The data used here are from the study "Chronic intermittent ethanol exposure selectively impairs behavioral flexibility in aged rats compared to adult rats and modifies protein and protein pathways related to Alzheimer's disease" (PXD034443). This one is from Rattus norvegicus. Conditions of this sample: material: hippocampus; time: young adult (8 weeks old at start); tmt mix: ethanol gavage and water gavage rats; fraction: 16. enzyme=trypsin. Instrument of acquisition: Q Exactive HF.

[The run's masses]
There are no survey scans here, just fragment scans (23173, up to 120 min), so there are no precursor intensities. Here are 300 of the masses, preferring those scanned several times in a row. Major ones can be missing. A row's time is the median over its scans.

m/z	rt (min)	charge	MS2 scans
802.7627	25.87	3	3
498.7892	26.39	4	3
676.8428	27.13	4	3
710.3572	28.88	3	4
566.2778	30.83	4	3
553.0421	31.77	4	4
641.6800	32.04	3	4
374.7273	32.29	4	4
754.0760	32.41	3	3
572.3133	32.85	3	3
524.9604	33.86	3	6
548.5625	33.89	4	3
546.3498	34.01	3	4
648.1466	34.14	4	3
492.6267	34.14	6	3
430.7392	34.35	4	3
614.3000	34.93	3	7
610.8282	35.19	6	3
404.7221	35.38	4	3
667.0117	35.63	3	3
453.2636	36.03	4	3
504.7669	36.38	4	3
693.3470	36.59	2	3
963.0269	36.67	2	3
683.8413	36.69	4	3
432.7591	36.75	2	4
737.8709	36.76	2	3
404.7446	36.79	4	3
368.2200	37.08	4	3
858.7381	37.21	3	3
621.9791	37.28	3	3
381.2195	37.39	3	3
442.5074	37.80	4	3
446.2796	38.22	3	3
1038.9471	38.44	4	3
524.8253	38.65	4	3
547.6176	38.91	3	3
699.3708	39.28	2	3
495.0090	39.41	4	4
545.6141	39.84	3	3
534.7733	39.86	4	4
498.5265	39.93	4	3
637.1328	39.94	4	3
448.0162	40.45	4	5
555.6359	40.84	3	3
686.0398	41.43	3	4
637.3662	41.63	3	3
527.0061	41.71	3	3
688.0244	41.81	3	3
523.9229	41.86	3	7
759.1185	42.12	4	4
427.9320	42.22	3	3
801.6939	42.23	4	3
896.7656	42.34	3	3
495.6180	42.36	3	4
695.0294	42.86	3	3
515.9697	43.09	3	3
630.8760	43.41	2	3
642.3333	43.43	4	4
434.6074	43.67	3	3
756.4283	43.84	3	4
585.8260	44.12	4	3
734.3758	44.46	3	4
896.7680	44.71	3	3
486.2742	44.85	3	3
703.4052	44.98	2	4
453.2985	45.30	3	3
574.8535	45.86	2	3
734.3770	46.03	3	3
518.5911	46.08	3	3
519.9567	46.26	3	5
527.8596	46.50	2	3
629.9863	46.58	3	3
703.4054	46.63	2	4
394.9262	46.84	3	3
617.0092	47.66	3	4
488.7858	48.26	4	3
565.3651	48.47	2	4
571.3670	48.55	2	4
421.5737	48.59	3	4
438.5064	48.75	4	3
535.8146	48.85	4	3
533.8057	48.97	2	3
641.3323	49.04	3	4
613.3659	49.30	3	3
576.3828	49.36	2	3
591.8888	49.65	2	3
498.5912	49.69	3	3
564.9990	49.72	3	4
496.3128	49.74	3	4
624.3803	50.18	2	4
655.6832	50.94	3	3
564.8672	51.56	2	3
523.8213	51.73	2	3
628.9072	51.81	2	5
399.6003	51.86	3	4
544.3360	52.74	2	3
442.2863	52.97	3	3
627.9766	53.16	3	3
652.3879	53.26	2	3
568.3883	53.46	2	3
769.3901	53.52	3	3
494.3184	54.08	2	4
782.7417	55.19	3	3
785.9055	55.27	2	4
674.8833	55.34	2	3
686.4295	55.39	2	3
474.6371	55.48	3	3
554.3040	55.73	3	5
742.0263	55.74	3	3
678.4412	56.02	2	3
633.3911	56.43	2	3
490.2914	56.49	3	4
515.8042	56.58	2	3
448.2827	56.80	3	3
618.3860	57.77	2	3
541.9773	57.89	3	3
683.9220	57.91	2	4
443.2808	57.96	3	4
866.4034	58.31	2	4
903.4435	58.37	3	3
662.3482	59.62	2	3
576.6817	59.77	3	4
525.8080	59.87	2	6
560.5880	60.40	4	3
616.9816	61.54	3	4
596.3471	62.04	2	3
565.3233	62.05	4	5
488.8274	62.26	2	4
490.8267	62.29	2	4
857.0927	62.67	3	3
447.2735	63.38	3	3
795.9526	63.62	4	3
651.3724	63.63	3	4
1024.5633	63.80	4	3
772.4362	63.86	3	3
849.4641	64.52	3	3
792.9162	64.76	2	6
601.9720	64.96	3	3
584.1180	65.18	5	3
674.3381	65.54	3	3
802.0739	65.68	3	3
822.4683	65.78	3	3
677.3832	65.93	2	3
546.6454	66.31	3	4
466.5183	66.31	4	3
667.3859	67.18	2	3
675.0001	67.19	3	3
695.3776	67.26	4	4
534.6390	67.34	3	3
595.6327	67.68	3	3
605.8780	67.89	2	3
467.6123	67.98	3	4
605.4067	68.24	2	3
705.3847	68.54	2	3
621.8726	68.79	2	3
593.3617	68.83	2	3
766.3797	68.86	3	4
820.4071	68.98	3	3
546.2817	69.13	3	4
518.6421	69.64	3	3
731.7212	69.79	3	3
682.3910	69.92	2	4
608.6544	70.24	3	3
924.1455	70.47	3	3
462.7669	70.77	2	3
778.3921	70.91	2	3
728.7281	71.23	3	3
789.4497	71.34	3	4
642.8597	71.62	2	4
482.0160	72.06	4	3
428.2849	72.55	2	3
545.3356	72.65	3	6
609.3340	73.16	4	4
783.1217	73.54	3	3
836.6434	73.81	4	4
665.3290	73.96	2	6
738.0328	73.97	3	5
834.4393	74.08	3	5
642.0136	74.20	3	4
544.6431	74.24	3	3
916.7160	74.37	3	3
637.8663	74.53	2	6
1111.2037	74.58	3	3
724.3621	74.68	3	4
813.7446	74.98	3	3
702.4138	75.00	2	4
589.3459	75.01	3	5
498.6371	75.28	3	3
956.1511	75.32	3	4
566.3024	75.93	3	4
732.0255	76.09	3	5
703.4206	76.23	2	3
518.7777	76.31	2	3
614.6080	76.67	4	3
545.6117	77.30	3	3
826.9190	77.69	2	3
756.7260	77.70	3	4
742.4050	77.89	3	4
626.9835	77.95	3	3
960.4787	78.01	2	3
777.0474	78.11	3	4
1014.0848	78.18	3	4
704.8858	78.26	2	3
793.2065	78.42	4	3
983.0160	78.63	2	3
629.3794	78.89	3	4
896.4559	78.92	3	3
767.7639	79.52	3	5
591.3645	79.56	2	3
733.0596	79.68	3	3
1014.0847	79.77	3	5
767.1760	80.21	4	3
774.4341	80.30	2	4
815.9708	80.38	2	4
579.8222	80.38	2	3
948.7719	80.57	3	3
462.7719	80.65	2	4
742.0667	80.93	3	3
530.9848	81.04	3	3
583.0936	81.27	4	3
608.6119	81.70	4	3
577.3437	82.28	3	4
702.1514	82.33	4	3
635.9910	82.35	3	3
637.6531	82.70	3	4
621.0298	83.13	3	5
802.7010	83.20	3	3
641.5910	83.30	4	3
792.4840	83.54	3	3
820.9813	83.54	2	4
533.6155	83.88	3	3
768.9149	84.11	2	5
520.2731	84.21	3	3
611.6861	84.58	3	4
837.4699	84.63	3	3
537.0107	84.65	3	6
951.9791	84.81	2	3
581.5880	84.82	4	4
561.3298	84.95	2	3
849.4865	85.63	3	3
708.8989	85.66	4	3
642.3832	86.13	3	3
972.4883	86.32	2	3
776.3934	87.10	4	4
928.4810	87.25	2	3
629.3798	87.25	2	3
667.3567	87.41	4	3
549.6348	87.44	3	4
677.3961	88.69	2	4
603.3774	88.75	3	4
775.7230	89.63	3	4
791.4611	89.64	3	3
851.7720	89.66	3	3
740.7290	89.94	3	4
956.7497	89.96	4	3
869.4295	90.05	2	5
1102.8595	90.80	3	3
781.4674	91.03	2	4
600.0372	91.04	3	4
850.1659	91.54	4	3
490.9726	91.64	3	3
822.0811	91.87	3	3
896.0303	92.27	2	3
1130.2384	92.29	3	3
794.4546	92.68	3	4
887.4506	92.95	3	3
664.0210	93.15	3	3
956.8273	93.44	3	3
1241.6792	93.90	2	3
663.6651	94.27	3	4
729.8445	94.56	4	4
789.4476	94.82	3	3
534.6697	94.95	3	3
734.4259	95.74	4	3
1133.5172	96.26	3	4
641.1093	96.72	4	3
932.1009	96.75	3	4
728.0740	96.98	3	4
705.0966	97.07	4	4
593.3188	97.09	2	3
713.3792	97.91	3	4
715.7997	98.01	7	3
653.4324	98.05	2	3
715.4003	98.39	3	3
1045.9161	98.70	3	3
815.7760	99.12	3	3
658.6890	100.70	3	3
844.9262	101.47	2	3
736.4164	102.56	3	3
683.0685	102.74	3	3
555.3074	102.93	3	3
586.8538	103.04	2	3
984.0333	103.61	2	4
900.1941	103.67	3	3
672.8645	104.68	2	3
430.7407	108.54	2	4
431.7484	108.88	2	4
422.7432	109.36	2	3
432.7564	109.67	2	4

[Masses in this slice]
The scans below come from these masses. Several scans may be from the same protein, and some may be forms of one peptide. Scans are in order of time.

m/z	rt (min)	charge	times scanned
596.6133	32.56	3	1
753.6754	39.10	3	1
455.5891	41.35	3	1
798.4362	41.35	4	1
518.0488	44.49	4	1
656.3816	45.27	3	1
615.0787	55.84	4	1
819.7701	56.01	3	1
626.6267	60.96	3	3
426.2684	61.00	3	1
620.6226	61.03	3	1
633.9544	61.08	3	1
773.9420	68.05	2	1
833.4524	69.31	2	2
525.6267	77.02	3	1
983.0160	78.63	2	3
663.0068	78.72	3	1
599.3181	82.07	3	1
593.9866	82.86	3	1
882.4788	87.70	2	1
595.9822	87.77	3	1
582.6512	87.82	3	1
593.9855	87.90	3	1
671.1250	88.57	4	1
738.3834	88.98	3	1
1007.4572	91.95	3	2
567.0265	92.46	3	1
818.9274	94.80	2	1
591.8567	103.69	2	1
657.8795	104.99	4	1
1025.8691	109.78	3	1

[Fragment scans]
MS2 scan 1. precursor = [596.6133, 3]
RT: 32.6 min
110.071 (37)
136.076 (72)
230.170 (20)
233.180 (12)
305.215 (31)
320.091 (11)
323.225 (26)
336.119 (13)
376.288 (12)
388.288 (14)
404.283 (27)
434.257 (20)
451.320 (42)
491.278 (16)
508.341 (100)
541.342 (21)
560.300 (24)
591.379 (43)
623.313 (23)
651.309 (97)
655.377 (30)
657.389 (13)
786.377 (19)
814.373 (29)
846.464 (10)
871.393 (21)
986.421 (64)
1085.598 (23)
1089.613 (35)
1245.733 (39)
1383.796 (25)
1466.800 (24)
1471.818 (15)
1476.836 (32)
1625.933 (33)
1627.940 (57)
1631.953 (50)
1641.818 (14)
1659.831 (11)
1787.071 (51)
Assignments: 136.076 is immonium Y, 305.215 is intact tag, 320.091 is int. GDM[Oxidation], 336.119 is int. YGD, 434.257 is b1, 451.320 is y1, 491.278 is b2, 508.341 is y2, 591.379 is y3-64, 623.313 is a3, 651.309 is b3, 655.377 is y3, 786.377 is a4, 814.373 is b4, 871.393 is b5, 986.421 is b6
Match: [TMTpro]-EGC[Carbamidomethyl]YGDM[Oxidation]M[Oxidation]GK[TMTpro]
Est. probability: 0.99

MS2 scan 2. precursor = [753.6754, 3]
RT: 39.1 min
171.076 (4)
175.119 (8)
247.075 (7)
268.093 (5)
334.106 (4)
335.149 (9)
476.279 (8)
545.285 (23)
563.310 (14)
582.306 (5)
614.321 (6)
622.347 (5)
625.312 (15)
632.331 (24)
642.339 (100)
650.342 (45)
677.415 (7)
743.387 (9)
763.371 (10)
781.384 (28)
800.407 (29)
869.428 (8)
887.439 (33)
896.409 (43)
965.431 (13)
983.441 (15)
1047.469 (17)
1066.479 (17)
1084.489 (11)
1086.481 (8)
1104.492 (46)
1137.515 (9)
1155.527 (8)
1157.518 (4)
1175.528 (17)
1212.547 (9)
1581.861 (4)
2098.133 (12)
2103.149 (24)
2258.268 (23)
Assignments: 175.119 is y1, 247.075 is int. MD, 334.106 is int. SMD, 335.149 is y2, 476.279 is b2, 545.285 is y4, 563.310 is b3, 622.347 is a4, 625.312 is y5-17, 632.331 is b4-18, 642.339 is y5, 650.342 is b4, 743.387 is y6, 763.371 is b5-18, 781.384 is b5, 800.407 is y7, 869.428 is y8-18, 887.439 is y8, 896.409 is b6, 965.431 is b7-18, 983.441 is b7, 1047.469 is y9, 1066.479 is b8-18, 1084.489 is b8, 1086.481 is y10-18, 1104.492 is y10, 1137.515 is b9-18, 1155.527 is b9, 1157.518 is y11-18, 1175.528 is y11, 1212.547 is b10
Match: [TMTpro]-GNSSMDSTAGC[Carbamidomethyl]SGTPPIC[Carbamidomethyl]R
Est. probability: 0.99

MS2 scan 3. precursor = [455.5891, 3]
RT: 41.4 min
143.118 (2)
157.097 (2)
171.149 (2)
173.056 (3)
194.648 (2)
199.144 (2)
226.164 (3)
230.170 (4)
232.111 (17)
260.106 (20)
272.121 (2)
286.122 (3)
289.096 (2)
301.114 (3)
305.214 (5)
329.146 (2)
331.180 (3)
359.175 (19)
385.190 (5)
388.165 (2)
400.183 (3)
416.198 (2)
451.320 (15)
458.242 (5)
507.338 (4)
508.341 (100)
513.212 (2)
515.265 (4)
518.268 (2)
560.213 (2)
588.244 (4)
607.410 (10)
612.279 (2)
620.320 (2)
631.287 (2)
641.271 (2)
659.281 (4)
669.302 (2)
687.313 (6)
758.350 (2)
Assignments: 157.097 is int. VG, 171.149 is int. VV-28, 173.056 is int. GD, 199.144 is int. VV, 226.164 is y1^2, 232.111 is a2, 260.106 is b2, 301.114 is int. GDGA, 305.214 is intact tag, 329.146 is int. VGDG, 331.180 is a3, 359.175 is b3, 451.320 is y1, 458.242 is b4, 508.341 is y2, 515.265 is b5, 607.410 is y3, 612.279 is b6-18, 669.302 is b7-18, 687.313 is b7, 758.350 is b8
Match: C[Carbamidomethyl]VVVGDGAVGK[TMTpro]
Est. probability: 0.99

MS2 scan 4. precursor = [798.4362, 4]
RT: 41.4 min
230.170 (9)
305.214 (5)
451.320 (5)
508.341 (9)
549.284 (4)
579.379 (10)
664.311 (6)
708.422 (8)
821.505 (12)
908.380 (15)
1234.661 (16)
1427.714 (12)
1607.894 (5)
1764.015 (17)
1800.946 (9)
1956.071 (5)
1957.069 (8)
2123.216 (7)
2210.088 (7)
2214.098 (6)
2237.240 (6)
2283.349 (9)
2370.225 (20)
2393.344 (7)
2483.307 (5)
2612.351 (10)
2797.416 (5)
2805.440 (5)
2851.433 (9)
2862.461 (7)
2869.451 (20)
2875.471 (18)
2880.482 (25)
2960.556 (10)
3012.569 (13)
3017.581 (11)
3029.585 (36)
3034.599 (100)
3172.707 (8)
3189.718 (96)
Assignments: 305.214 is intact tag, 451.320 is y1, 508.341 is y2, 549.284 is b2, 579.379 is y3, 664.311 is b3, 708.422 is y4, 821.505 is y5, 908.380 is b5, 1234.661 is y9, 1427.714 is b7, 1764.015 is y11, 1957.069 is b9, 2283.349 is y13, 2370.225 is b13, 2483.307 is b14, 2612.351 is b15
Match: [TMTpro]-EDDEDSK[TMTpro]PK[TMTpro]PNSDLEAGK[TMTpro]
Est. probability: 0.99

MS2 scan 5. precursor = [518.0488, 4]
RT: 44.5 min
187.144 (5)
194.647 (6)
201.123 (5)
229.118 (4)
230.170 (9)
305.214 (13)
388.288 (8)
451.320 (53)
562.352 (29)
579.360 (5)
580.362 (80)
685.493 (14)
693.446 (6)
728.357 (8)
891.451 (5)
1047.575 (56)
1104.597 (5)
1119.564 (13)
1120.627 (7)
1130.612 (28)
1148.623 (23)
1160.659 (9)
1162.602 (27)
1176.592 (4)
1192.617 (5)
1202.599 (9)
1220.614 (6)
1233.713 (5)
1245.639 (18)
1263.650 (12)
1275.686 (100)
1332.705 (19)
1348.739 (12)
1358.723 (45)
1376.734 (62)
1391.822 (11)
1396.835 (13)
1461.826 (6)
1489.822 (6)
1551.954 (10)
Assignments: 201.123 is a2, 229.118 is b2, 305.214 is intact tag, 451.320 is y1, 562.352 is y2-18, 580.362 is y2, 693.446 is y3, 728.357 is b6, 1160.659 is b7, 1275.686 is b8, 1348.739 is a9, 1358.723 is b9-18, 1376.734 is b9, 1461.826 is a10, 1489.822 is b10
Match: LDLRDDK[TMTpro]DTIEK[TMTpro]
Est. probability: 0.98

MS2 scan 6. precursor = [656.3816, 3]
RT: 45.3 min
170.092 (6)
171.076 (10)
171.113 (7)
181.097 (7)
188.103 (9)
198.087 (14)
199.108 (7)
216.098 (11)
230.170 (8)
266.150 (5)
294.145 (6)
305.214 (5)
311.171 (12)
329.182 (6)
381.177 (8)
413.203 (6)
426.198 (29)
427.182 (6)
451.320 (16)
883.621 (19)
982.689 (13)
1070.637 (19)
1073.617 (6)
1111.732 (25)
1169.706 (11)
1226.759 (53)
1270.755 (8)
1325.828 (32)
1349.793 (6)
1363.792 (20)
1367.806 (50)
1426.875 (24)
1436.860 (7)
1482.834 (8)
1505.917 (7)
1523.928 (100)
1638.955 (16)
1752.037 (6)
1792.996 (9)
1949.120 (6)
Assignments: 171.113 is int. PT-28, 181.097 is int. PT-18, 188.103 is a2, 198.087 is b2-18, 199.108 is int. PT, 216.098 is b2, 305.214 is intact tag, 311.171 is b3-18, 329.182 is b3, 413.203 is int. SLDP, 426.198 is b4-18, 427.182 is b4-17, 451.320 is y1, 883.621 is y2, 982.689 is y3, 1111.732 is y4, 1226.759 is y5, 1325.828 is y6, 1426.875 is y7, 1505.917 is y8-18, 1523.928 is y8, 1638.955 is y9, 1752.037 is y10
Match: QSLDPTVDEVK[TMTpro]K[TMTpro]
Est. probability: 0.99

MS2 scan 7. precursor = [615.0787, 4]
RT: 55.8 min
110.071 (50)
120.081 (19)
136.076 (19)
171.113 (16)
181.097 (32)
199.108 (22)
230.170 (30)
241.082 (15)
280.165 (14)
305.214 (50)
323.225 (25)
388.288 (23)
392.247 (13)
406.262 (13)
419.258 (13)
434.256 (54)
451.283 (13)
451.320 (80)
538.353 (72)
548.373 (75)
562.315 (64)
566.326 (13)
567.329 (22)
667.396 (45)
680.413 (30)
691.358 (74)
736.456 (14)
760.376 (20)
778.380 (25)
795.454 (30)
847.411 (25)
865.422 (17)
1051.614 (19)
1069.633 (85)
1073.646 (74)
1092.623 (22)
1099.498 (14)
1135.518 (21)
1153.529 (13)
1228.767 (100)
Assignments: 171.113 is int. PT-28, 181.097 is int. PT-18, 199.108 is int. PT, 305.214 is intact tag, 406.262 is a1, 434.256 is b1, 451.320 is y1, 538.353 is y2, 562.315 is b2, 667.396 is y3, 691.358 is b3, 760.376 is b4-18, 795.454 is y4, 847.411 is b5-18, 865.422 is b5, 1092.623 is y7, 1135.518 is b9-18, 1153.529 is b9
Match: [TMTpro]-EQESSSGGSLVPTVQESK[TMTpro]
Est. probability: 0.99

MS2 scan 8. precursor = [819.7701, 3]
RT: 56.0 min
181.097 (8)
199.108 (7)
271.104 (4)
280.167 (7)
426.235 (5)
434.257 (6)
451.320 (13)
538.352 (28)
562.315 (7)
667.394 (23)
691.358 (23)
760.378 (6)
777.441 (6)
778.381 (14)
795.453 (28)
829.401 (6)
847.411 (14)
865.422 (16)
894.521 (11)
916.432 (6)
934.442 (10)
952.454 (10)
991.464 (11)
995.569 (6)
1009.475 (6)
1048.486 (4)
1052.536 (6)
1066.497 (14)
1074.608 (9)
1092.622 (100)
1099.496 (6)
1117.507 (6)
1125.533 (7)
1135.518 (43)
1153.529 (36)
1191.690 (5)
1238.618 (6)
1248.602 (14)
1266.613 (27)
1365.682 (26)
Same neutral mass as scan 7, at another charge and at about the same time. Recurring here: scan 7's b3, b5, b9, y1, y2, y3, y4 and y7.
Assignments: 181.097 is int. PT-18, 199.108 is int. PT, 426.235 is int. PTVQ, 434.257 is b1, 451.320 is y1, 538.352 is y2, 562.315 is b2, 667.394 is y3, 691.358 is b3, 760.378 is b4-18, 777.441 is y4-18, 795.453 is y4, 847.411 is b5-18, 865.422 is b5, 894.521 is y5, 934.442 is b6-18, 952.454 is b6, 991.464 is b7-18, 995.569 is y6, 1009.475 is b7, 1048.486 is b8-18, 1066.497 is b8, 1074.608 is y7-18, 1092.622 is y7, 1125.533 is a9, 1135.518 is b9-18, 1153.529 is b9, 1191.690 is y8, 1238.618 is a10, 1248.602 is b10-18, 1266.613 is b10, 1365.682 is b11
Match: [TMTpro]-EQESSSGGSLVPTVQESK[TMTpro]
Est. probability: 0.99

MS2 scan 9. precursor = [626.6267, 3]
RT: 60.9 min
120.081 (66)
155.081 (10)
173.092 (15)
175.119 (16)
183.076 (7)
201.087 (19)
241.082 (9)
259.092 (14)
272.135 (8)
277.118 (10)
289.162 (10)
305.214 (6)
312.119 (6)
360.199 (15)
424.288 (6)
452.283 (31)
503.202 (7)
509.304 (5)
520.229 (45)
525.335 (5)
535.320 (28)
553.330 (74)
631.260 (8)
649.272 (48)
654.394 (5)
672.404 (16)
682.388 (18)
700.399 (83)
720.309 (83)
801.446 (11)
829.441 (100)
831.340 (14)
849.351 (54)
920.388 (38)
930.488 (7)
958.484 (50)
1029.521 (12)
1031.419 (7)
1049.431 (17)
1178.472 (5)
Assignments: 120.081 is immonium F, 173.092 is int. EA-28, 175.119 is y1, 183.076 is int. EA-18, 201.087 is int. EA, 241.082 is int. EE-18, 259.092 is int. EE, 272.135 is y2-17, 277.118 is int. FE, 289.162 is y2, 305.214 is intact tag, 360.199 is y3, 424.288 is a1, 452.283 is b1, 503.202 is y4-17, 520.229 is y4, 525.335 is a2, 535.320 is b2-18, 553.330 is b2, 631.260 is y5-18, 649.272 is y5, 672.404 is a3, 682.388 is b3-18, 700.399 is b3, 720.309 is y6, 801.446 is a4, 829.441 is b4, 831.340 is y7-18, 849.351 is y7, 920.388 is y8, 930.488 is a5, 958.484 is b5, 1029.521 is b6, 1031.419 is y9-18, 1049.431 is y9, 1178.472 is y10
Match: [TMTpro]-FTFEEAEAEC[Carbamidomethyl]ANR
Est. probability: 0.99

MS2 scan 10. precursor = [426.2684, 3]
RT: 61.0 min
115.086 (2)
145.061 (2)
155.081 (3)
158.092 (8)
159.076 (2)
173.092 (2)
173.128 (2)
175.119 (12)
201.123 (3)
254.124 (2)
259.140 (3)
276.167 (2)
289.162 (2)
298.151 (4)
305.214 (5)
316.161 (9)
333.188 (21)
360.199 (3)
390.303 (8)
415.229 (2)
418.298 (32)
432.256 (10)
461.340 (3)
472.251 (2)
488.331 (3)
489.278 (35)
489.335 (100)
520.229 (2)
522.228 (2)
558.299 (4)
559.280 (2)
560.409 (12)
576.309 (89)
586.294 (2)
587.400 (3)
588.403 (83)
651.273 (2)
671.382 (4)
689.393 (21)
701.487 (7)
Assignments: 145.061 is int. SG, 158.092 is y1-17, 159.076 is int. GT, 173.128 is int. IS-28, 175.119 is y1, 201.123 is int. IS, 259.140 is y2-17, 276.167 is y2, 305.214 is intact tag, 316.161 is y3-17, 333.188 is y3, 390.303 is a1, 415.229 is y4-17, 418.298 is b1, 432.256 is y4, 461.340 is a2, 472.251 is y5-17, 489.278 is y5, 489.335 is b2, 558.299 is y6-18, 559.280 is y6-17, 560.409 is a3, 576.309 is y6, 588.403 is b3, 671.382 is y7-18, 689.393 is y7, 701.487 is b4
Match: [TMTpro]-IAVISGVGTR
Est. probability: 0.99

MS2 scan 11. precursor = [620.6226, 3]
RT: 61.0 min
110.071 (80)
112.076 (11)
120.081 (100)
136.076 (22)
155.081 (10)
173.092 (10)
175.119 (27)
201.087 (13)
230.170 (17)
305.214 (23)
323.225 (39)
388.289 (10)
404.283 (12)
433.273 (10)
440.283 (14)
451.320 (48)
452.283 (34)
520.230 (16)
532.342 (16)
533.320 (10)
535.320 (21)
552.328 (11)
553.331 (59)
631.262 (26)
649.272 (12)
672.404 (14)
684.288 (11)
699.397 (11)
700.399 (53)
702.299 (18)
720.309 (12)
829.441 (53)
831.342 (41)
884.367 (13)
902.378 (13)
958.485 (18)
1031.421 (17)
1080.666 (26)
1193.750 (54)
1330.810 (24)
Assignments: none made
Match: unidentified

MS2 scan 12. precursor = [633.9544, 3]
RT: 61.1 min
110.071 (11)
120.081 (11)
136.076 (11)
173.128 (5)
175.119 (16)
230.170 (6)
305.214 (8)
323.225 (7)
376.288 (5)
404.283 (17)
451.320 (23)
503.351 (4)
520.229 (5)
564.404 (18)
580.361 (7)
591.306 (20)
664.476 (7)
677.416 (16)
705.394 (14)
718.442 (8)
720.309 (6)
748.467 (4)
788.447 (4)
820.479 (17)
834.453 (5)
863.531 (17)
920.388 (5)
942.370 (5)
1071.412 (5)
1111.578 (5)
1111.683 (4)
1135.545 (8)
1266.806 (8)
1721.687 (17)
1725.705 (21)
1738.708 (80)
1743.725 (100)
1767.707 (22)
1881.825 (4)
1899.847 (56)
Assignments: 120.081 is immonium F, 175.119 is y1, 305.214 is intact tag, 520.229 is y4, 720.309 is y6, 942.370 is y8, 1071.412 is y9, 1899.847 is precursor
Match: [TMTpro]-FTFEEAEAEC[Carbamidomethyl]ANR + a sodium ion in place of a proton (+21.982 Da) (site open)
Est. probability: 0.40

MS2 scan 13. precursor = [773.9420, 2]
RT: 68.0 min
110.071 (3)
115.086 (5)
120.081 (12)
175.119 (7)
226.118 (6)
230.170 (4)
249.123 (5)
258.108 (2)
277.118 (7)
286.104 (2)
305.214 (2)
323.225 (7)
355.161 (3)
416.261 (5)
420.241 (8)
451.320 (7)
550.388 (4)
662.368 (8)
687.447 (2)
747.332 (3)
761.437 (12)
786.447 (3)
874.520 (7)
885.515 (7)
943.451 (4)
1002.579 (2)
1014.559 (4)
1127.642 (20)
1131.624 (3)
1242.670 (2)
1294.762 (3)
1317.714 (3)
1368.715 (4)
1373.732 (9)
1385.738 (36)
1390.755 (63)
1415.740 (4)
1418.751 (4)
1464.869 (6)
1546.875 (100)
Assignments: 175.119 is y1, 305.214 is intact tag, 416.261 is y3, 420.241 is b1, 662.368 is b3, 761.437 is b4, 786.447 is y6, 874.520 is b5, 885.515 is y7, 1002.579 is b6, 1014.559 is y8, 1127.642 is y9, 1131.624 is b7, 1546.875 is precursor
Match: [TMTpro]-DIEVLQEQIR
Est. probability: 0.99

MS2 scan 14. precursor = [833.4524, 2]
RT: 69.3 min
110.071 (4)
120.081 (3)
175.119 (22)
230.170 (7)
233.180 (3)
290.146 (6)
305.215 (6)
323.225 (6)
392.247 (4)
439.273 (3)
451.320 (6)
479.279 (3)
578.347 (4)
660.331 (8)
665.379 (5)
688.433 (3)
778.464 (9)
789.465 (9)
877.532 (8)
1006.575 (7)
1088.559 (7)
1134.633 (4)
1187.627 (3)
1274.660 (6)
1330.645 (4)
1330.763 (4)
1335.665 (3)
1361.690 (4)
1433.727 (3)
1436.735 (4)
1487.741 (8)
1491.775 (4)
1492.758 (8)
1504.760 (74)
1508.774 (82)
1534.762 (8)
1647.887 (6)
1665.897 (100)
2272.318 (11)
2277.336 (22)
Assignments: 175.119 is y1, 290.146 is y2, 305.215 is intact tag, 392.247 is b1, 479.279 is b2, 578.347 is b3, 660.331 is y5, 665.379 is b4, 778.464 is b5, 877.532 is b6, 1006.575 is b7, 1088.559 is y9, 1134.633 is b8, 1187.627 is y10, 1274.660 is y11, 1491.775 is b11, 1665.897 is precursor
Match: [TMTpro]-SSVSLVEQLEDR
Est. probability: 0.99

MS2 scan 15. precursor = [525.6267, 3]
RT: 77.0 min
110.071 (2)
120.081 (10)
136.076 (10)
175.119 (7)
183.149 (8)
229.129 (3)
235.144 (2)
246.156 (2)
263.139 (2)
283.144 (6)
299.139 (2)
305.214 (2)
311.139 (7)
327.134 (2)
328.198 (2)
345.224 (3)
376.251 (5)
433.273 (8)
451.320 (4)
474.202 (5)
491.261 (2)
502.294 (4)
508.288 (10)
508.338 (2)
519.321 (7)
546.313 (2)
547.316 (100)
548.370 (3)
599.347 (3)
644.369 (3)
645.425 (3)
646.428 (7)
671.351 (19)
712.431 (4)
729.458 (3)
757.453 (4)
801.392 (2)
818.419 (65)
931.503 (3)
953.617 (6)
Assignments: 120.081 is immonium F, 136.076 is immonium Y, 175.119 is y1, 229.129 is y2-17, 235.144 is int. YV-28, 246.156 is y2, 263.139 is int. YV, 283.144 is int. FY-28, 299.139 is int. YY-28, 305.214 is intact tag, 311.139 is int. FY, 327.134 is int. YY, 328.198 is y3-17, 345.224 is y3, 376.251 is b1, 433.273 is b2, 474.202 is int. FYY, 491.261 is y4-17, 508.288 is y4, 519.321 is a3, 547.316 is b3, 644.369 is b4, 671.351 is y5, 729.458 is a5, 757.453 is b5, 801.392 is y6-17, 818.419 is y6, 931.503 is y7
Match: [TMTpro]-AGNPIFYYVAR
Est. probability: 0.99

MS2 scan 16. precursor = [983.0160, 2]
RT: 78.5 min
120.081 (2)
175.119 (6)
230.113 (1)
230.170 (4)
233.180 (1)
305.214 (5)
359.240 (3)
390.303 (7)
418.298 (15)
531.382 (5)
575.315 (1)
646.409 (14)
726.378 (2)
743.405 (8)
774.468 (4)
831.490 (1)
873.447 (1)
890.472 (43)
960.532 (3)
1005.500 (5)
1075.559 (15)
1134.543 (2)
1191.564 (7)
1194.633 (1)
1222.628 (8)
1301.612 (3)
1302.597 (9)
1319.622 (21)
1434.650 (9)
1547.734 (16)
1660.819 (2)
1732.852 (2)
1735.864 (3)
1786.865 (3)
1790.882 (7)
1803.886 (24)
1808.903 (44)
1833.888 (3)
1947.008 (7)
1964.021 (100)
Assignments: 120.081 is immonium F, 175.119 is y1, 305.214 is intact tag, 359.240 is y3, 390.303 is a1, 418.298 is b1, 531.382 is b2, 575.315 is y5, 646.409 is b3, 726.378 is y7-17, 743.405 is y7, 774.468 is b4, 831.490 is b5, 873.447 is y8-17, 890.472 is y8, 960.532 is b6, 1005.500 is y9, 1075.559 is b7, 1134.543 is y10, 1191.564 is y11, 1194.633 is a8, 1222.628 is b8, 1301.612 is y12-18, 1302.597 is y12-17, 1319.622 is y12, 1434.650 is y13, 1547.734 is y14
Match: [TMTpro]-ILDQGEDFPASELAR
Est. probability: 0.99

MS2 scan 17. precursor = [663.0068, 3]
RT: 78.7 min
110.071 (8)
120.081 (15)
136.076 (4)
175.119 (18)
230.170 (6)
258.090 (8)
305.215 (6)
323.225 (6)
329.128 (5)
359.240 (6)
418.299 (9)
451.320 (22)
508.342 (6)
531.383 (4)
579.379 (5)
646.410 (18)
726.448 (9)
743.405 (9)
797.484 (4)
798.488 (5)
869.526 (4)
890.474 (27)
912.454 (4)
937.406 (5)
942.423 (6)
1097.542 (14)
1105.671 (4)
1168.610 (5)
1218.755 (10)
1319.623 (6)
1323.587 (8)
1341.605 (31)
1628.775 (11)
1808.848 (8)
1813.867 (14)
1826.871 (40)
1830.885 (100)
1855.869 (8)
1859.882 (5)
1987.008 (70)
Relative to scan 16, this peptide measures about 21.98 Da heavier. Shared peaks include that scan's b1, b2, b3, y1, y3, y7 and y8. Moved by the same mass: that scan's b7 to 1097.542, y12 to 1341.605.
Assignments: 120.081 is immonium F, 175.119 is y1, 305.215 is intact tag, 359.240 is y3, 418.299 is b1, 531.383 is b2, 646.410 is b3, 743.405 is y7, 890.474 is y8, 1097.542 is b7, 1323.587 is y12-18, 1341.605 is y12, 1628.775 is b12, 1987.008 is precursor
Match: [TMTpro]-ILDQGEDFPASELAR and a sodium ion in place of a proton (+21.982 Da), position not fixed by the fragments
Est. probability: 0.90

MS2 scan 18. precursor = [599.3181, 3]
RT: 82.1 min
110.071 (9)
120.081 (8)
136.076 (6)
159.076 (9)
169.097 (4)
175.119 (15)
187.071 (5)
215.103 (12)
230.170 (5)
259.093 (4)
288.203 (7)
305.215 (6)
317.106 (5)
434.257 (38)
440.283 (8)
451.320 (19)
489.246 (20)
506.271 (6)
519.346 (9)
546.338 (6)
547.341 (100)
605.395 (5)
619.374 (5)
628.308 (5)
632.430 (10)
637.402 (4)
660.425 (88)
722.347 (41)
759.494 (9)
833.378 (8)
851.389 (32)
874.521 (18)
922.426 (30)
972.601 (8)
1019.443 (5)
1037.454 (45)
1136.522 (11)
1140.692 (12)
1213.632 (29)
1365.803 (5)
Assignments: 159.076 is int. DA-28, 175.119 is y1, 187.071 is int. DA, 215.103 is int. VD, 288.203 is y2, 305.215 is intact tag, 434.257 is b1, 489.246 is y3-17, 506.271 is y3, 519.346 is a2, 547.341 is b2, 632.430 is a3, 660.425 is b3, 722.347 is y5, 759.494 is b4, 833.378 is y6-18, 851.389 is y6, 874.521 is b5, 922.426 is y7, 1019.443 is y8-18, 1037.454 is y8, 1136.522 is y9
Match: [TMTpro]-ELIVDAEDTW[Dioxidation]IR
Est. probability: 0.90

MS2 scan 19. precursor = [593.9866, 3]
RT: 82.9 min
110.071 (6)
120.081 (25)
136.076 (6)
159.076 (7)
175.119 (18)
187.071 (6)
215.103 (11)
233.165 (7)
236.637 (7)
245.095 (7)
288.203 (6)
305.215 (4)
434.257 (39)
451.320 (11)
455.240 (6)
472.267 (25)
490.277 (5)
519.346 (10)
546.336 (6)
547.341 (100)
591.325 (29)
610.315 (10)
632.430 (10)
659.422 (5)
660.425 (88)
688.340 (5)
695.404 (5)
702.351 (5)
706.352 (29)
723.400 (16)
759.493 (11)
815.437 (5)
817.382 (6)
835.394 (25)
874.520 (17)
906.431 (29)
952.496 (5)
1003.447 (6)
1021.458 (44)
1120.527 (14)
Compared with scan 18, the neutral mass is about 15.99 Da lighter. Recurring here: that scan's b1, b2, b3, b4, b5, y1 and y2. Moved by the same mass: that scan's y3 to 490.277, y5 to 706.352, y6 to 835.394, y7 to 906.431, y8 to 1021.458.
Assignments: 159.076 is int. DA-28, 175.119 is y1, 187.071 is int. DA, 215.103 is int. VD, 288.203 is y2, 305.215 is intact tag, 434.257 is b1, 472.267 is y3-18, 490.277 is y3, 519.346 is a2, 547.341 is b2, 591.325 is y4, 632.430 is a3, 660.425 is b3, 688.340 is y5-18, 706.352 is y5, 759.493 is b4, 817.382 is y6-18, 835.394 is y6, 874.520 is b5, 906.431 is y7, 1003.447 is y8-18, 1021.458 is y8, 1120.527 is y9
Match: [TMTpro]-ELIVDAEDTW[Oxidation]IR
Est. probability: 0.90

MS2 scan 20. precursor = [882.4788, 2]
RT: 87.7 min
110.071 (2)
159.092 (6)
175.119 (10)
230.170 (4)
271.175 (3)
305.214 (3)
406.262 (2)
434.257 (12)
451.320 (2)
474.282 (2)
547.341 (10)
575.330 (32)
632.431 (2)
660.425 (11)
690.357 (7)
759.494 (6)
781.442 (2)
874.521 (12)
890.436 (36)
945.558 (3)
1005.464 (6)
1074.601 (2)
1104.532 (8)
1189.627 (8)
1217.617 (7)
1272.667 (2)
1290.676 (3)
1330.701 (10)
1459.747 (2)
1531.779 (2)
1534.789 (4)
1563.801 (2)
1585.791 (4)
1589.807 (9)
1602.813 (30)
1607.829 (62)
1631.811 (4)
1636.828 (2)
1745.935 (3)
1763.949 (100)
Compared with scan 19, the neutral mass is about 15.99 Da lighter. Shared peaks include that scan's b1, b2, b3, b4, b5 and y1. Shifted by that mass: scan 19's y3 to 474.282, y4 to 575.330, y5 to 690.357, y7 to 890.436, y8 to 1005.464.
Assignments: 159.092 is immonium W, 175.119 is y1, 271.175 is y2-17, 305.214 is intact tag, 406.262 is a1, 434.257 is b1, 474.282 is y3, 547.341 is b2, 575.330 is y4, 632.431 is a3, 660.425 is b3, 690.357 is y5, 759.494 is b4, 874.521 is b5, 890.436 is y7, 945.558 is b6, 1005.464 is y8, 1074.601 is b7, 1104.532 is y9, 1189.627 is b8, 1217.617 is y10, 1272.667 is b9-18, 1290.676 is b9, 1330.701 is y11, 1763.949 is precursor
Match: [TMTpro]-ELIVDAEDTWIR
Est. probability: 0.99

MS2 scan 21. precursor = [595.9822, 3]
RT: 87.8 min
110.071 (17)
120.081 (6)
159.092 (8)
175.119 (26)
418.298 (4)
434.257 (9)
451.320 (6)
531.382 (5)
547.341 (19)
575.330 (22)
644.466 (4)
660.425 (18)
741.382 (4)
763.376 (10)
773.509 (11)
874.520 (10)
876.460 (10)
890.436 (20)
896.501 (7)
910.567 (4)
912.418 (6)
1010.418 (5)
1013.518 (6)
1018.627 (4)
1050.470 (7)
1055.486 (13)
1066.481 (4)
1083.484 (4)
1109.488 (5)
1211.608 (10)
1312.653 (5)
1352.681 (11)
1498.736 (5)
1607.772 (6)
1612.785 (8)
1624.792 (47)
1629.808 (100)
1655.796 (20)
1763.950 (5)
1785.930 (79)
Against scan 20, the neutral mass is about 21.98 Da heavier. Shared peaks include that scan's b1, b2, b3, y1, y4 and y7. Moved by the same mass: scan 20's b5 to 896.501, b8 to 1211.608, b9 to 1312.653, y11 to 1352.681.
Assignments: 159.092 is immonium W, 175.119 is y1, 434.257 is b1, 547.341 is b2, 575.330 is y4, 660.425 is b3, 890.436 is y7, 896.501 is b5, 1010.418 is y8-17, 1109.488 is y9-17, 1211.608 is b8, 1312.653 is b9, 1352.681 is y11, 1498.736 is b10, 1785.930 is precursor
Match: [TMTpro]-ELIVDAEDTWIR + a sodium ion in place of a proton (+21.982 Da) (site open)
Est. probability: 0.90

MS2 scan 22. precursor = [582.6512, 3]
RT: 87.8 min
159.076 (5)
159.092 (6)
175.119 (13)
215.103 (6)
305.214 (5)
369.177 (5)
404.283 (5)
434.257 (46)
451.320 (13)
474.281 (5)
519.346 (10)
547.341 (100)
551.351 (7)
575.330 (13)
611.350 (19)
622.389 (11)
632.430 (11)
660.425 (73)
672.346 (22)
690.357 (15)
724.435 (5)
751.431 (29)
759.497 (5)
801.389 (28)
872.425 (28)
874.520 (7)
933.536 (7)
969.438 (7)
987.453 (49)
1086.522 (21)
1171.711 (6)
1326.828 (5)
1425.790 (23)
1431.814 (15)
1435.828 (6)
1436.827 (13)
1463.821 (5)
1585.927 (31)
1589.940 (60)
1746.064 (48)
Against scan 20, this peptide measures about 18.01 Da lighter. Recurring here: scan 20's b2, b3, b4, b5, y1, y3, y4 and y5. Moved by the same mass: that scan's y7 to 872.425, y8 to 987.453, y9 to 1086.522.
Assignments: 159.092 is immonium W, 175.119 is y1, 215.103 is int. VD, 305.214 is intact tag, 434.257 is b1, 474.281 is y3, 519.346 is a2, 547.341 is b2, 575.330 is y4, 632.430 is a3, 660.425 is b3, 672.346 is y5-18, 690.357 is y5, 759.497 is b4, 801.389 is y6, 872.425 is y7, 874.520 is b5, 969.438 is y8-18, 987.453 is y8, 1086.522 is y9
Match: [TMTpro]-ELIVDAE[Dehydrated]DTWIR
Est. probability: 0.80
Close rivals: [TMTpro]-ELIVDAED[Dehydrated]TWIR (0.05)
Positional isomers that this scan does not fully resolve.

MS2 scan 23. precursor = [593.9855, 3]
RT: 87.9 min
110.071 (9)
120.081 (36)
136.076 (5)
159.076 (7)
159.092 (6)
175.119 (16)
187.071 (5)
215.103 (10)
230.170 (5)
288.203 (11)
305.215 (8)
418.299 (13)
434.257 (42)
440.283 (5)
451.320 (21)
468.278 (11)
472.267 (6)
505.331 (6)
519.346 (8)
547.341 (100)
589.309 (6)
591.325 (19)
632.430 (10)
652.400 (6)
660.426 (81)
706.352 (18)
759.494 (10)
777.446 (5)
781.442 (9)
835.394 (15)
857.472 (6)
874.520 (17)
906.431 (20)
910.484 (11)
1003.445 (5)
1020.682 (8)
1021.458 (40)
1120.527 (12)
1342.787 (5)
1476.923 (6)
The same precursor as scan 19, but 5 min later. The peaks in common include that scan's y1, y2, y4, y5, y6, y7, y8 and y9.
Assignments: 159.076 is int. DA-28, 159.092 is immonium W, 175.119 is y1, 187.071 is int. DA, 215.103 is int. VD, 288.203 is y2, 305.215 is intact tag, 434.257 is b1, 472.267 is y3-18, 519.346 is a2, 547.341 is b2, 591.325 is y4, 632.430 is a3, 660.426 is b3, 706.352 is y5, 759.494 is b4, 835.394 is y6, 874.520 is b5, 906.431 is y7, 1003.445 is y8-18, 1021.458 is y8, 1120.527 is y9
Match: [TMTpro]-ELIVDAEDTW[Oxidation]IR
Est. probability: 0.75

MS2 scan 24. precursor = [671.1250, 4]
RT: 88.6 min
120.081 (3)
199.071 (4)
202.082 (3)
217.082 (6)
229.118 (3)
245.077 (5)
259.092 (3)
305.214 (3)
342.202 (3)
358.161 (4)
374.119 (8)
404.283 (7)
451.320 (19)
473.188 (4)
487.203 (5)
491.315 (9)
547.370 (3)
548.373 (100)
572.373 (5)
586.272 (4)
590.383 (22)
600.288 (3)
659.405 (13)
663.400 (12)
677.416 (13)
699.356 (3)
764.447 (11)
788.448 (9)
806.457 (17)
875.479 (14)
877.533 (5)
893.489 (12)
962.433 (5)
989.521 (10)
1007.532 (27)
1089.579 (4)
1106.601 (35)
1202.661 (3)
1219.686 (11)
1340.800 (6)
Assignments: 199.071 is int. SE-18, 202.082 is int. SN, 217.082 is int. SE, 229.118 is int. LD, 245.077 is int. DE, 259.092 is int. EE, 305.214 is intact tag, 342.202 is int. LLD, 358.161 is int. LDE, 374.119 is int. DEE, 404.283 is b1, 451.320 is y1, 473.188 is int. DEEV, 487.203 is int. LDEE, 491.315 is b2, 548.373 is y2, 572.373 is b3-18, 590.383 is b3, 659.405 is b4-18, 663.400 is y3, 677.416 is b4, 764.447 is y4, 788.448 is y11^2, 806.457 is b5, 875.479 is b6-18, 877.533 is y5, 893.489 is b6, 989.521 is b7-18, 1007.532 is b7, 1089.579 is b8-17, 1106.601 is b8, 1202.661 is b9-17, 1219.686 is b9
Match: [TMTpro]-VSVSESNVLLDEEVLTDPK[TMTpro]
Est. probability: 0.99

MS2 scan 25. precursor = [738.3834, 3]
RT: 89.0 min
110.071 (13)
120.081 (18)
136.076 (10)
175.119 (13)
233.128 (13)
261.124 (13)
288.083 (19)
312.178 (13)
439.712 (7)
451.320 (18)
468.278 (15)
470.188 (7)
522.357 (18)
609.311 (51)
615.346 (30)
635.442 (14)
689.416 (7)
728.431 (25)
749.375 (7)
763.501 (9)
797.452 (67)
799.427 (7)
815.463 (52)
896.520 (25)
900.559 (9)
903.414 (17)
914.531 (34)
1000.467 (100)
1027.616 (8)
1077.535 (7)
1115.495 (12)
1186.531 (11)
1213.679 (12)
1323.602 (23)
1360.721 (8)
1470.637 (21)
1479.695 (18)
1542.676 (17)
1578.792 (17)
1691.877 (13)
Assignments: 110.071 is immonium H, 120.081 is immonium F, 136.076 is immonium Y, 175.119 is y1, 233.128 is int. PY-28, 261.124 is int. PY, 312.178 is y2, 468.278 is b1, 609.311 is y5, 615.346 is b2, 728.431 is b3, 797.452 is b4-18, 815.463 is b4, 896.520 is b5-18, 903.414 is y7, 914.531 is b5, 1000.467 is y8, 1027.616 is b6, 1115.495 is y9, 1186.531 is y10, 1213.679 is b8
Match: [TMTpro]-YFLSVLADPYMPAEHR
Est. probability: 0.99

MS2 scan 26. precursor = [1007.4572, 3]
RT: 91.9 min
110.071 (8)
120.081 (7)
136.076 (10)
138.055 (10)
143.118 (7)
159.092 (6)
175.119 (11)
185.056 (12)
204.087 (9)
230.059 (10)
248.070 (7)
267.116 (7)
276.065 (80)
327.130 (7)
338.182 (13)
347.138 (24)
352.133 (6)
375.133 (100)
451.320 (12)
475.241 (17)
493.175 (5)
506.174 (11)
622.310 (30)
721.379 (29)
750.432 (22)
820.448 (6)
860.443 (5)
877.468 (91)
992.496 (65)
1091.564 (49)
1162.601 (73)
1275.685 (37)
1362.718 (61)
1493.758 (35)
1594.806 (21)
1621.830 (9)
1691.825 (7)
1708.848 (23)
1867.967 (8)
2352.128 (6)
Assignments: 110.071 is immonium H, 120.081 is immonium F, 136.076 is immonium Y, 175.119 is y1, 248.070 is a2, 276.065 is b2, 338.182 is y2, 347.138 is a3, 352.133 is int. MYG, 375.133 is b3, 475.241 is y3, 506.174 is b4, 622.310 is y4, 721.379 is y5, 820.448 is y6, 860.443 is y7-17, 877.468 is y7, 992.496 is y8, 1091.564 is y9, 1162.601 is y10, 1275.685 is y11, 1362.718 is y12, 1493.758 is y13, 1594.806 is y14, 1691.825 is y15-17, 1708.848 is y15, 2352.128 is y21
Match: C[Carbamidomethyl]DVMYGIEDTQNTMSLAVDGVVFHYR
Est. probability: 0.99

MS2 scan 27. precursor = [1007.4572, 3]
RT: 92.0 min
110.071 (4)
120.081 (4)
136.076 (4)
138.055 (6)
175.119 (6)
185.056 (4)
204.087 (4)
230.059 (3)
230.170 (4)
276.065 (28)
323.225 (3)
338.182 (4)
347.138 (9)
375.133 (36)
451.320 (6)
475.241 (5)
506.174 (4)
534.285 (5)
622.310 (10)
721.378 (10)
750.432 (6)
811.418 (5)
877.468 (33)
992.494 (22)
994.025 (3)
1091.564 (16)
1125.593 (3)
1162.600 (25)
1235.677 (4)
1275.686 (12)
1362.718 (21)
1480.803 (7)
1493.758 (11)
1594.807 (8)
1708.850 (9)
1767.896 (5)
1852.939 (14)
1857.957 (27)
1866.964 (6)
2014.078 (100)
The same precursor as scan 26 and at about the same time. Recurring here: that scan's y8, y9, y10, y11, y12, y13, y14 and y15.
Assignments: 110.071 is immonium H, 120.081 is immonium F, 136.076 is immonium Y, 175.119 is y1, 276.065 is b2, 338.182 is y2, 347.138 is a3, 375.133 is b3, 475.241 is y3, 506.174 is b4, 622.310 is y4, 721.378 is y5, 877.468 is y7, 992.494 is y8, 1091.564 is y9, 1162.600 is y10, 1275.686 is y11, 1362.718 is y12, 1493.758 is y13, 1594.807 is y14, 1708.850 is y15
Match: C[Carbamidomethyl]DVMYGIEDTQNTMSLAVDGVVFHYR
Est. probability: 0.99

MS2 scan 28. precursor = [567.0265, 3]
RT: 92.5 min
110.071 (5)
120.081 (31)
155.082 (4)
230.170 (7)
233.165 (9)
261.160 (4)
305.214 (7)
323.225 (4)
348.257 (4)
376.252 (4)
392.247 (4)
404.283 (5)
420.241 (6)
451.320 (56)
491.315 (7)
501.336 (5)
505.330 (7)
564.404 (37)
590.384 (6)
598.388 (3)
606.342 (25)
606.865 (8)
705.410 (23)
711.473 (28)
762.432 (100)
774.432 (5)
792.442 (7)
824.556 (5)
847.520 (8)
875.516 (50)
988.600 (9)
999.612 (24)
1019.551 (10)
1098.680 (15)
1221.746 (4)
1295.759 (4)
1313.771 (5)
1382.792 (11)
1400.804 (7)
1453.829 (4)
Assignments: 120.081 is immonium F, 233.165 is int. LF-28, 261.160 is int. LF, 305.214 is intact tag, 348.257 is a1, 376.252 is b1, 451.320 is y1, 564.404 is y2, 606.342 is b3, 705.410 is b4, 711.473 is y3, 762.432 is b5, 824.556 is y4, 847.520 is a6, 875.516 is b6, 988.600 is b7
Match: [TMTpro]-ATEVGLLFLK[TMTpro]
Est. probability: 0.99

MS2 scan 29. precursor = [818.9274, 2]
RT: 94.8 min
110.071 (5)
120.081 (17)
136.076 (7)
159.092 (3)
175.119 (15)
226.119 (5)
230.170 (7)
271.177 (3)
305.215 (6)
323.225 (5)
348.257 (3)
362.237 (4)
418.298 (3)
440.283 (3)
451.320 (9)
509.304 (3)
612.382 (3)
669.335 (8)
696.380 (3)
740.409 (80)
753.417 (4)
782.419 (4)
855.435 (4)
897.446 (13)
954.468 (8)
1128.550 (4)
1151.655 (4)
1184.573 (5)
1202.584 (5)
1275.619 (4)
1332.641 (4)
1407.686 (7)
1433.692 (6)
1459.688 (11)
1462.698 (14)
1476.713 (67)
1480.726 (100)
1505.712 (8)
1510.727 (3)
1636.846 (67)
Assignments: 120.081 is immonium F, 175.119 is y1, 271.177 is y2-17, 305.215 is intact tag, 362.237 is b1, 509.304 is b2, 669.335 is b3, 740.409 is y6, 782.419 is b4, 855.435 is y7, 897.446 is b5, 954.468 is b6, 1128.550 is y9, 1184.573 is b8-18, 1202.584 is b8, 1275.619 is y10, 1636.846 is precursor
Match: [TMTpro]-GFC[Carbamidomethyl]IDGFTFLR
Est. probability: 0.99

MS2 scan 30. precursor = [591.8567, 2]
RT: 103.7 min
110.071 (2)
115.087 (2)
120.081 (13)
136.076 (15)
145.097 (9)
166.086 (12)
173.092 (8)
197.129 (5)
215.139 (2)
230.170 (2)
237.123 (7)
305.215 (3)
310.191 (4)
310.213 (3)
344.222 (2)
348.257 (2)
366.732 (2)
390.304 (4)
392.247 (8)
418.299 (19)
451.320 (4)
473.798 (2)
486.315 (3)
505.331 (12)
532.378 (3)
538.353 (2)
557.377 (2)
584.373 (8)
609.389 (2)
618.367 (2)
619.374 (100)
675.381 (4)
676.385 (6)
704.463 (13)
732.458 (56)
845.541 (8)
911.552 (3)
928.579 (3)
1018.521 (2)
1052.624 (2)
Assignments: 120.081 is immonium F, 145.097 is int. TA-28, 166.086 is y1, 173.092 is int. TA, 197.129 is int. LT-18, 215.139 is int. LT, 237.123 is y2, 305.215 is intact tag, 392.247 is b1, 505.331 is b2, 619.374 is b3, 704.463 is a4, 732.458 is b4, 845.541 is b5, 928.579 is b6-18
Match: [TMTpro]-SLNILTAF
Est. probability: 0.99

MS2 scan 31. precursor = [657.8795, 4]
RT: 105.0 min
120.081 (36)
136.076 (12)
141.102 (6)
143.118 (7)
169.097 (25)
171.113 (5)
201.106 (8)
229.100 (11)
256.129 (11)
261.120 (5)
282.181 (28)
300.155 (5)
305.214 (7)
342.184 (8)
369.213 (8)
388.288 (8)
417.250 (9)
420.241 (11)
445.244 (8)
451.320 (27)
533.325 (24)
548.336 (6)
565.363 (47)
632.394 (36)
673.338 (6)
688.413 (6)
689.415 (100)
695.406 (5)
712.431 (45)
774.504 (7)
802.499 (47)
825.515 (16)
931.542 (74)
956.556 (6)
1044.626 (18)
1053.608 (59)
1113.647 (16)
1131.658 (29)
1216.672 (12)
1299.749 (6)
Assignments: 120.081 is immonium F, 136.076 is immonium Y, 141.102 is int. PA-28, 143.118 is int. GL-28, 169.097 is int. PA, 171.113 is int. GL, 201.106 is int. PM-28, 229.100 is int. PM, 256.129 is int. SPA, 282.181 is int. PAL, 300.155 is int. GLE, 305.214 is intact tag, 342.184 is int. PML, 369.213 is int. LSPA, 420.241 is b1, 445.244 is int. PALY, 451.320 is y1, 533.325 is b2, 548.336 is y2-17, 565.363 is y2, 632.394 is b3, 673.338 is int. PALYPM, 689.415 is b4, 695.406 is y3-17, 712.431 is y3, 774.504 is a5, 802.499 is b5, 825.515 is y4, 931.542 is b6, 956.556 is y5, 1044.626 is b7, 1053.608 is y6, 1113.647 is b8-18, 1131.658 is b8, 1216.672 is y7, 1299.749 is b10
Match: [TMTpro]-DLVGLELSPALYPMLFNK[TMTpro]
Est. probability: 0.99

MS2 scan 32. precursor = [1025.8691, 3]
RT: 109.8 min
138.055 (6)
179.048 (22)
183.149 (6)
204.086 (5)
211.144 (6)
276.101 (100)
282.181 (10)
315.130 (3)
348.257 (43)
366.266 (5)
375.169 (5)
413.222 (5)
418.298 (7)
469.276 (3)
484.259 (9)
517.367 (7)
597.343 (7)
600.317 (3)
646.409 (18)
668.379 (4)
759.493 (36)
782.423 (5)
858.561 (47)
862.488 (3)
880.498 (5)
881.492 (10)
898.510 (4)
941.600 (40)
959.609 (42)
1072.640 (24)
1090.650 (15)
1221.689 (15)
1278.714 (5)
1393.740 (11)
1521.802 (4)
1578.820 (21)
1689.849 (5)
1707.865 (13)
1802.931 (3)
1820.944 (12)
Assignments: 179.048 is y1, 183.149 is int. LP-28, 211.144 is int. LP, 276.101 is y2, 282.181 is int. PIA, 315.130 is int. QGE, 375.169 is y3, 413.222 is int. PIAM, 418.298 is b1, 484.259 is int. PIAMA, 517.367 is b2, 597.343 is int. PIAMAL, 646.409 is b3, 759.493 is b4, 858.561 is b5, 941.600 is b6-18, 959.609 is b6, 1072.640 is b7-18, 1090.650 is b7, 1221.689 is b8, 1278.714 is b9, 1393.740 is b10, 1521.802 is b11, 1578.820 is b12, 1689.849 is b13-18, 1707.865 is b13, 1802.931 is b14-18, 1820.944 is b14
Match: [TMTpro]-LVELVTMMGDQGELPIAMALANVVPC[Carbamidomethyl]
Est. probability: 0.99

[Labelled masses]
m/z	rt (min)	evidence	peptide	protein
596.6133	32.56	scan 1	[TMTpro]-EGC[Carbamidomethyl]YGDM[Oxidation]M[Oxidation]GK[TMTpro]	Vcan
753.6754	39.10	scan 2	[TMTpro]-GNSSMDSTAGC[Carbamidomethyl]SGTPPIC[Carbamidomethyl]R	Nf1
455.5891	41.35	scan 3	C[Carbamidomethyl]VVVGDGAVGK[TMTpro]	Rac1 (or a close relative)
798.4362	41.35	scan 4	[TMTpro]-EDDEDSK[TMTpro]PK[TMTpro]PNSDLEAGK[TMTpro]	Scn8a
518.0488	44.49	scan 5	LDLRDDK[TMTpro]DTIEK[TMTpro]	Rac1
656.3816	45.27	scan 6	QSLDPTVDEVK[TMTpro]K[TMTpro]	Rptor
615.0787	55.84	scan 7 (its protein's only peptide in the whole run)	[TMTpro]-EQESSSGGSLVPTVQESK[TMTpro]	Tmx3 (rests on one peptide)
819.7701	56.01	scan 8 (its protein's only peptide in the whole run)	[TMTpro]-EQESSSGGSLVPTVQESK[TMTpro]	Tmx3 (rests on one peptide)
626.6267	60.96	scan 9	[TMTpro]-FTFEEAEAEC[Carbamidomethyl]ANR	Vcan
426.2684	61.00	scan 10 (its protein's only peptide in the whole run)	[TMTpro]-IAVISGVGTR	Elp3 (rests on one peptide)
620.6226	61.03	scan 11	unknown	-
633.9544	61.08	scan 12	[TMTpro]-FTFEEAEAEC[Carbamidomethyl]ANR with a sodium ion in place of a proton (+21.982 Da); the site is not settled (only a guess)	Vcan, if the peptide is right
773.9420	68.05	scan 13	[TMTpro]-DIEVLQEQIR	Fam81a
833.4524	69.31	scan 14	[TMTpro]-SSVSLVEQLEDR	Fam81a
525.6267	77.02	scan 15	[TMTpro]-AGNPIFYYVAR	Nf1
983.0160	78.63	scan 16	[TMTpro]-ILDQGEDFPASELAR	Erp29
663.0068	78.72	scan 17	[TMTpro]-ILDQGEDFPASELAR + a sodium ion in place of a proton (+21.982 Da) (site open)	Erp29
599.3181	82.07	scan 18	[TMTpro]-ELIVDAEDTW[Dioxidation]IR	Tnr
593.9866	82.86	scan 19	[TMTpro]-ELIVDAEDTW[Oxidation]IR	Tnr
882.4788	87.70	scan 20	[TMTpro]-ELIVDAEDTWIR	Tnr
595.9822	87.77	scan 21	[TMTpro]-ELIVDAEDTWIR plus a sodium ion in place of a proton (+21.982 Da), site not determined	Tnr
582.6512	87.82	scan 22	[TMTpro]-ELIVDAE[Dehydrated]DTWIR (site uncertain)	Tnr
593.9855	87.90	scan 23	[TMTpro]-ELIVDAEDTW[Oxidation]IR (uncertain)	Tnr, if the peptide is right
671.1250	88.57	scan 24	[TMTpro]-VSVSESNVLLDEEVLTDPK[TMTpro]	Nf1
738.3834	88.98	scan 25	[TMTpro]-YFLSVLADPYMPAEHR	Rptor
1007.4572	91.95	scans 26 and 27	C[Carbamidomethyl]DVMYGIEDTQNTMSLAVDGVVFHYR	Vcan
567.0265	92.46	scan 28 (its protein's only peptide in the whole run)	[TMTpro]-ATEVGLLFLK[TMTpro]	Tti2 (rests on one peptide)
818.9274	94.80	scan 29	[TMTpro]-GFC[Carbamidomethyl]IDGFTFLR	Scn8a
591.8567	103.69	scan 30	[TMTpro]-SLNILTAF	Erp29
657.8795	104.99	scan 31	[TMTpro]-DLVGLELSPALYPMLFNK[TMTpro]	Nf1
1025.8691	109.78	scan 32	[TMTpro]-LVELVTMMGDQGELPIAMALANVVPC[Carbamidomethyl]	Nf1

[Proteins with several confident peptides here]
- Scans 1, 9, 26 and 27: 3 peptides of Versican core protein (Fragments) (Vcan, Q9ERB4). These scans cover residues 130-155, 215-224 and 261-273 of its 2738 residues. Scan 12 may belong here too.
- Scans 2, 15, 24, 31 and 32: 5 peptides of Neurofibromin (Nf1, P97526). These scans cover residues 665-683, 921-938, 1210-1235, 1582-1592 and 2577-2595 of its 2820 residues.
- Scans 3 and 5: 2 peptides of Ras-related C3 botulinum toxin substrate 1 (Rac1, Q6RUV5). These scans cover residues 6-16 and 117-128 of its 192 residues. 1 of the peptides could also come from a close relative.
- Scans 4 and 29: 2 peptides of Sodium channel protein type 8 subunit alpha (Scn8a, O88420). These scans cover residues 46-63 and 181-191 of its 1978 residues.
- Scans 6 and 25: 2 peptides of Regulatory associated protein of MTOR, complex 1 (Rptor, D3ZDU2). These scans cover residues 139-150 and 535-550 of its 1353 residues.
- Scans 13 and 14: 2 peptides of Protein FAM81A (Fam81a, D4A7T8). These scans cover residues 22-33 and 93-102 of its 364 residues.
- Scans 16, 17 and 30: 2 peptides of Endoplasmic reticulum resident protein 29 (Erp29, P52555). These scans cover residues 209-223 and 243-250 of its 260 residues.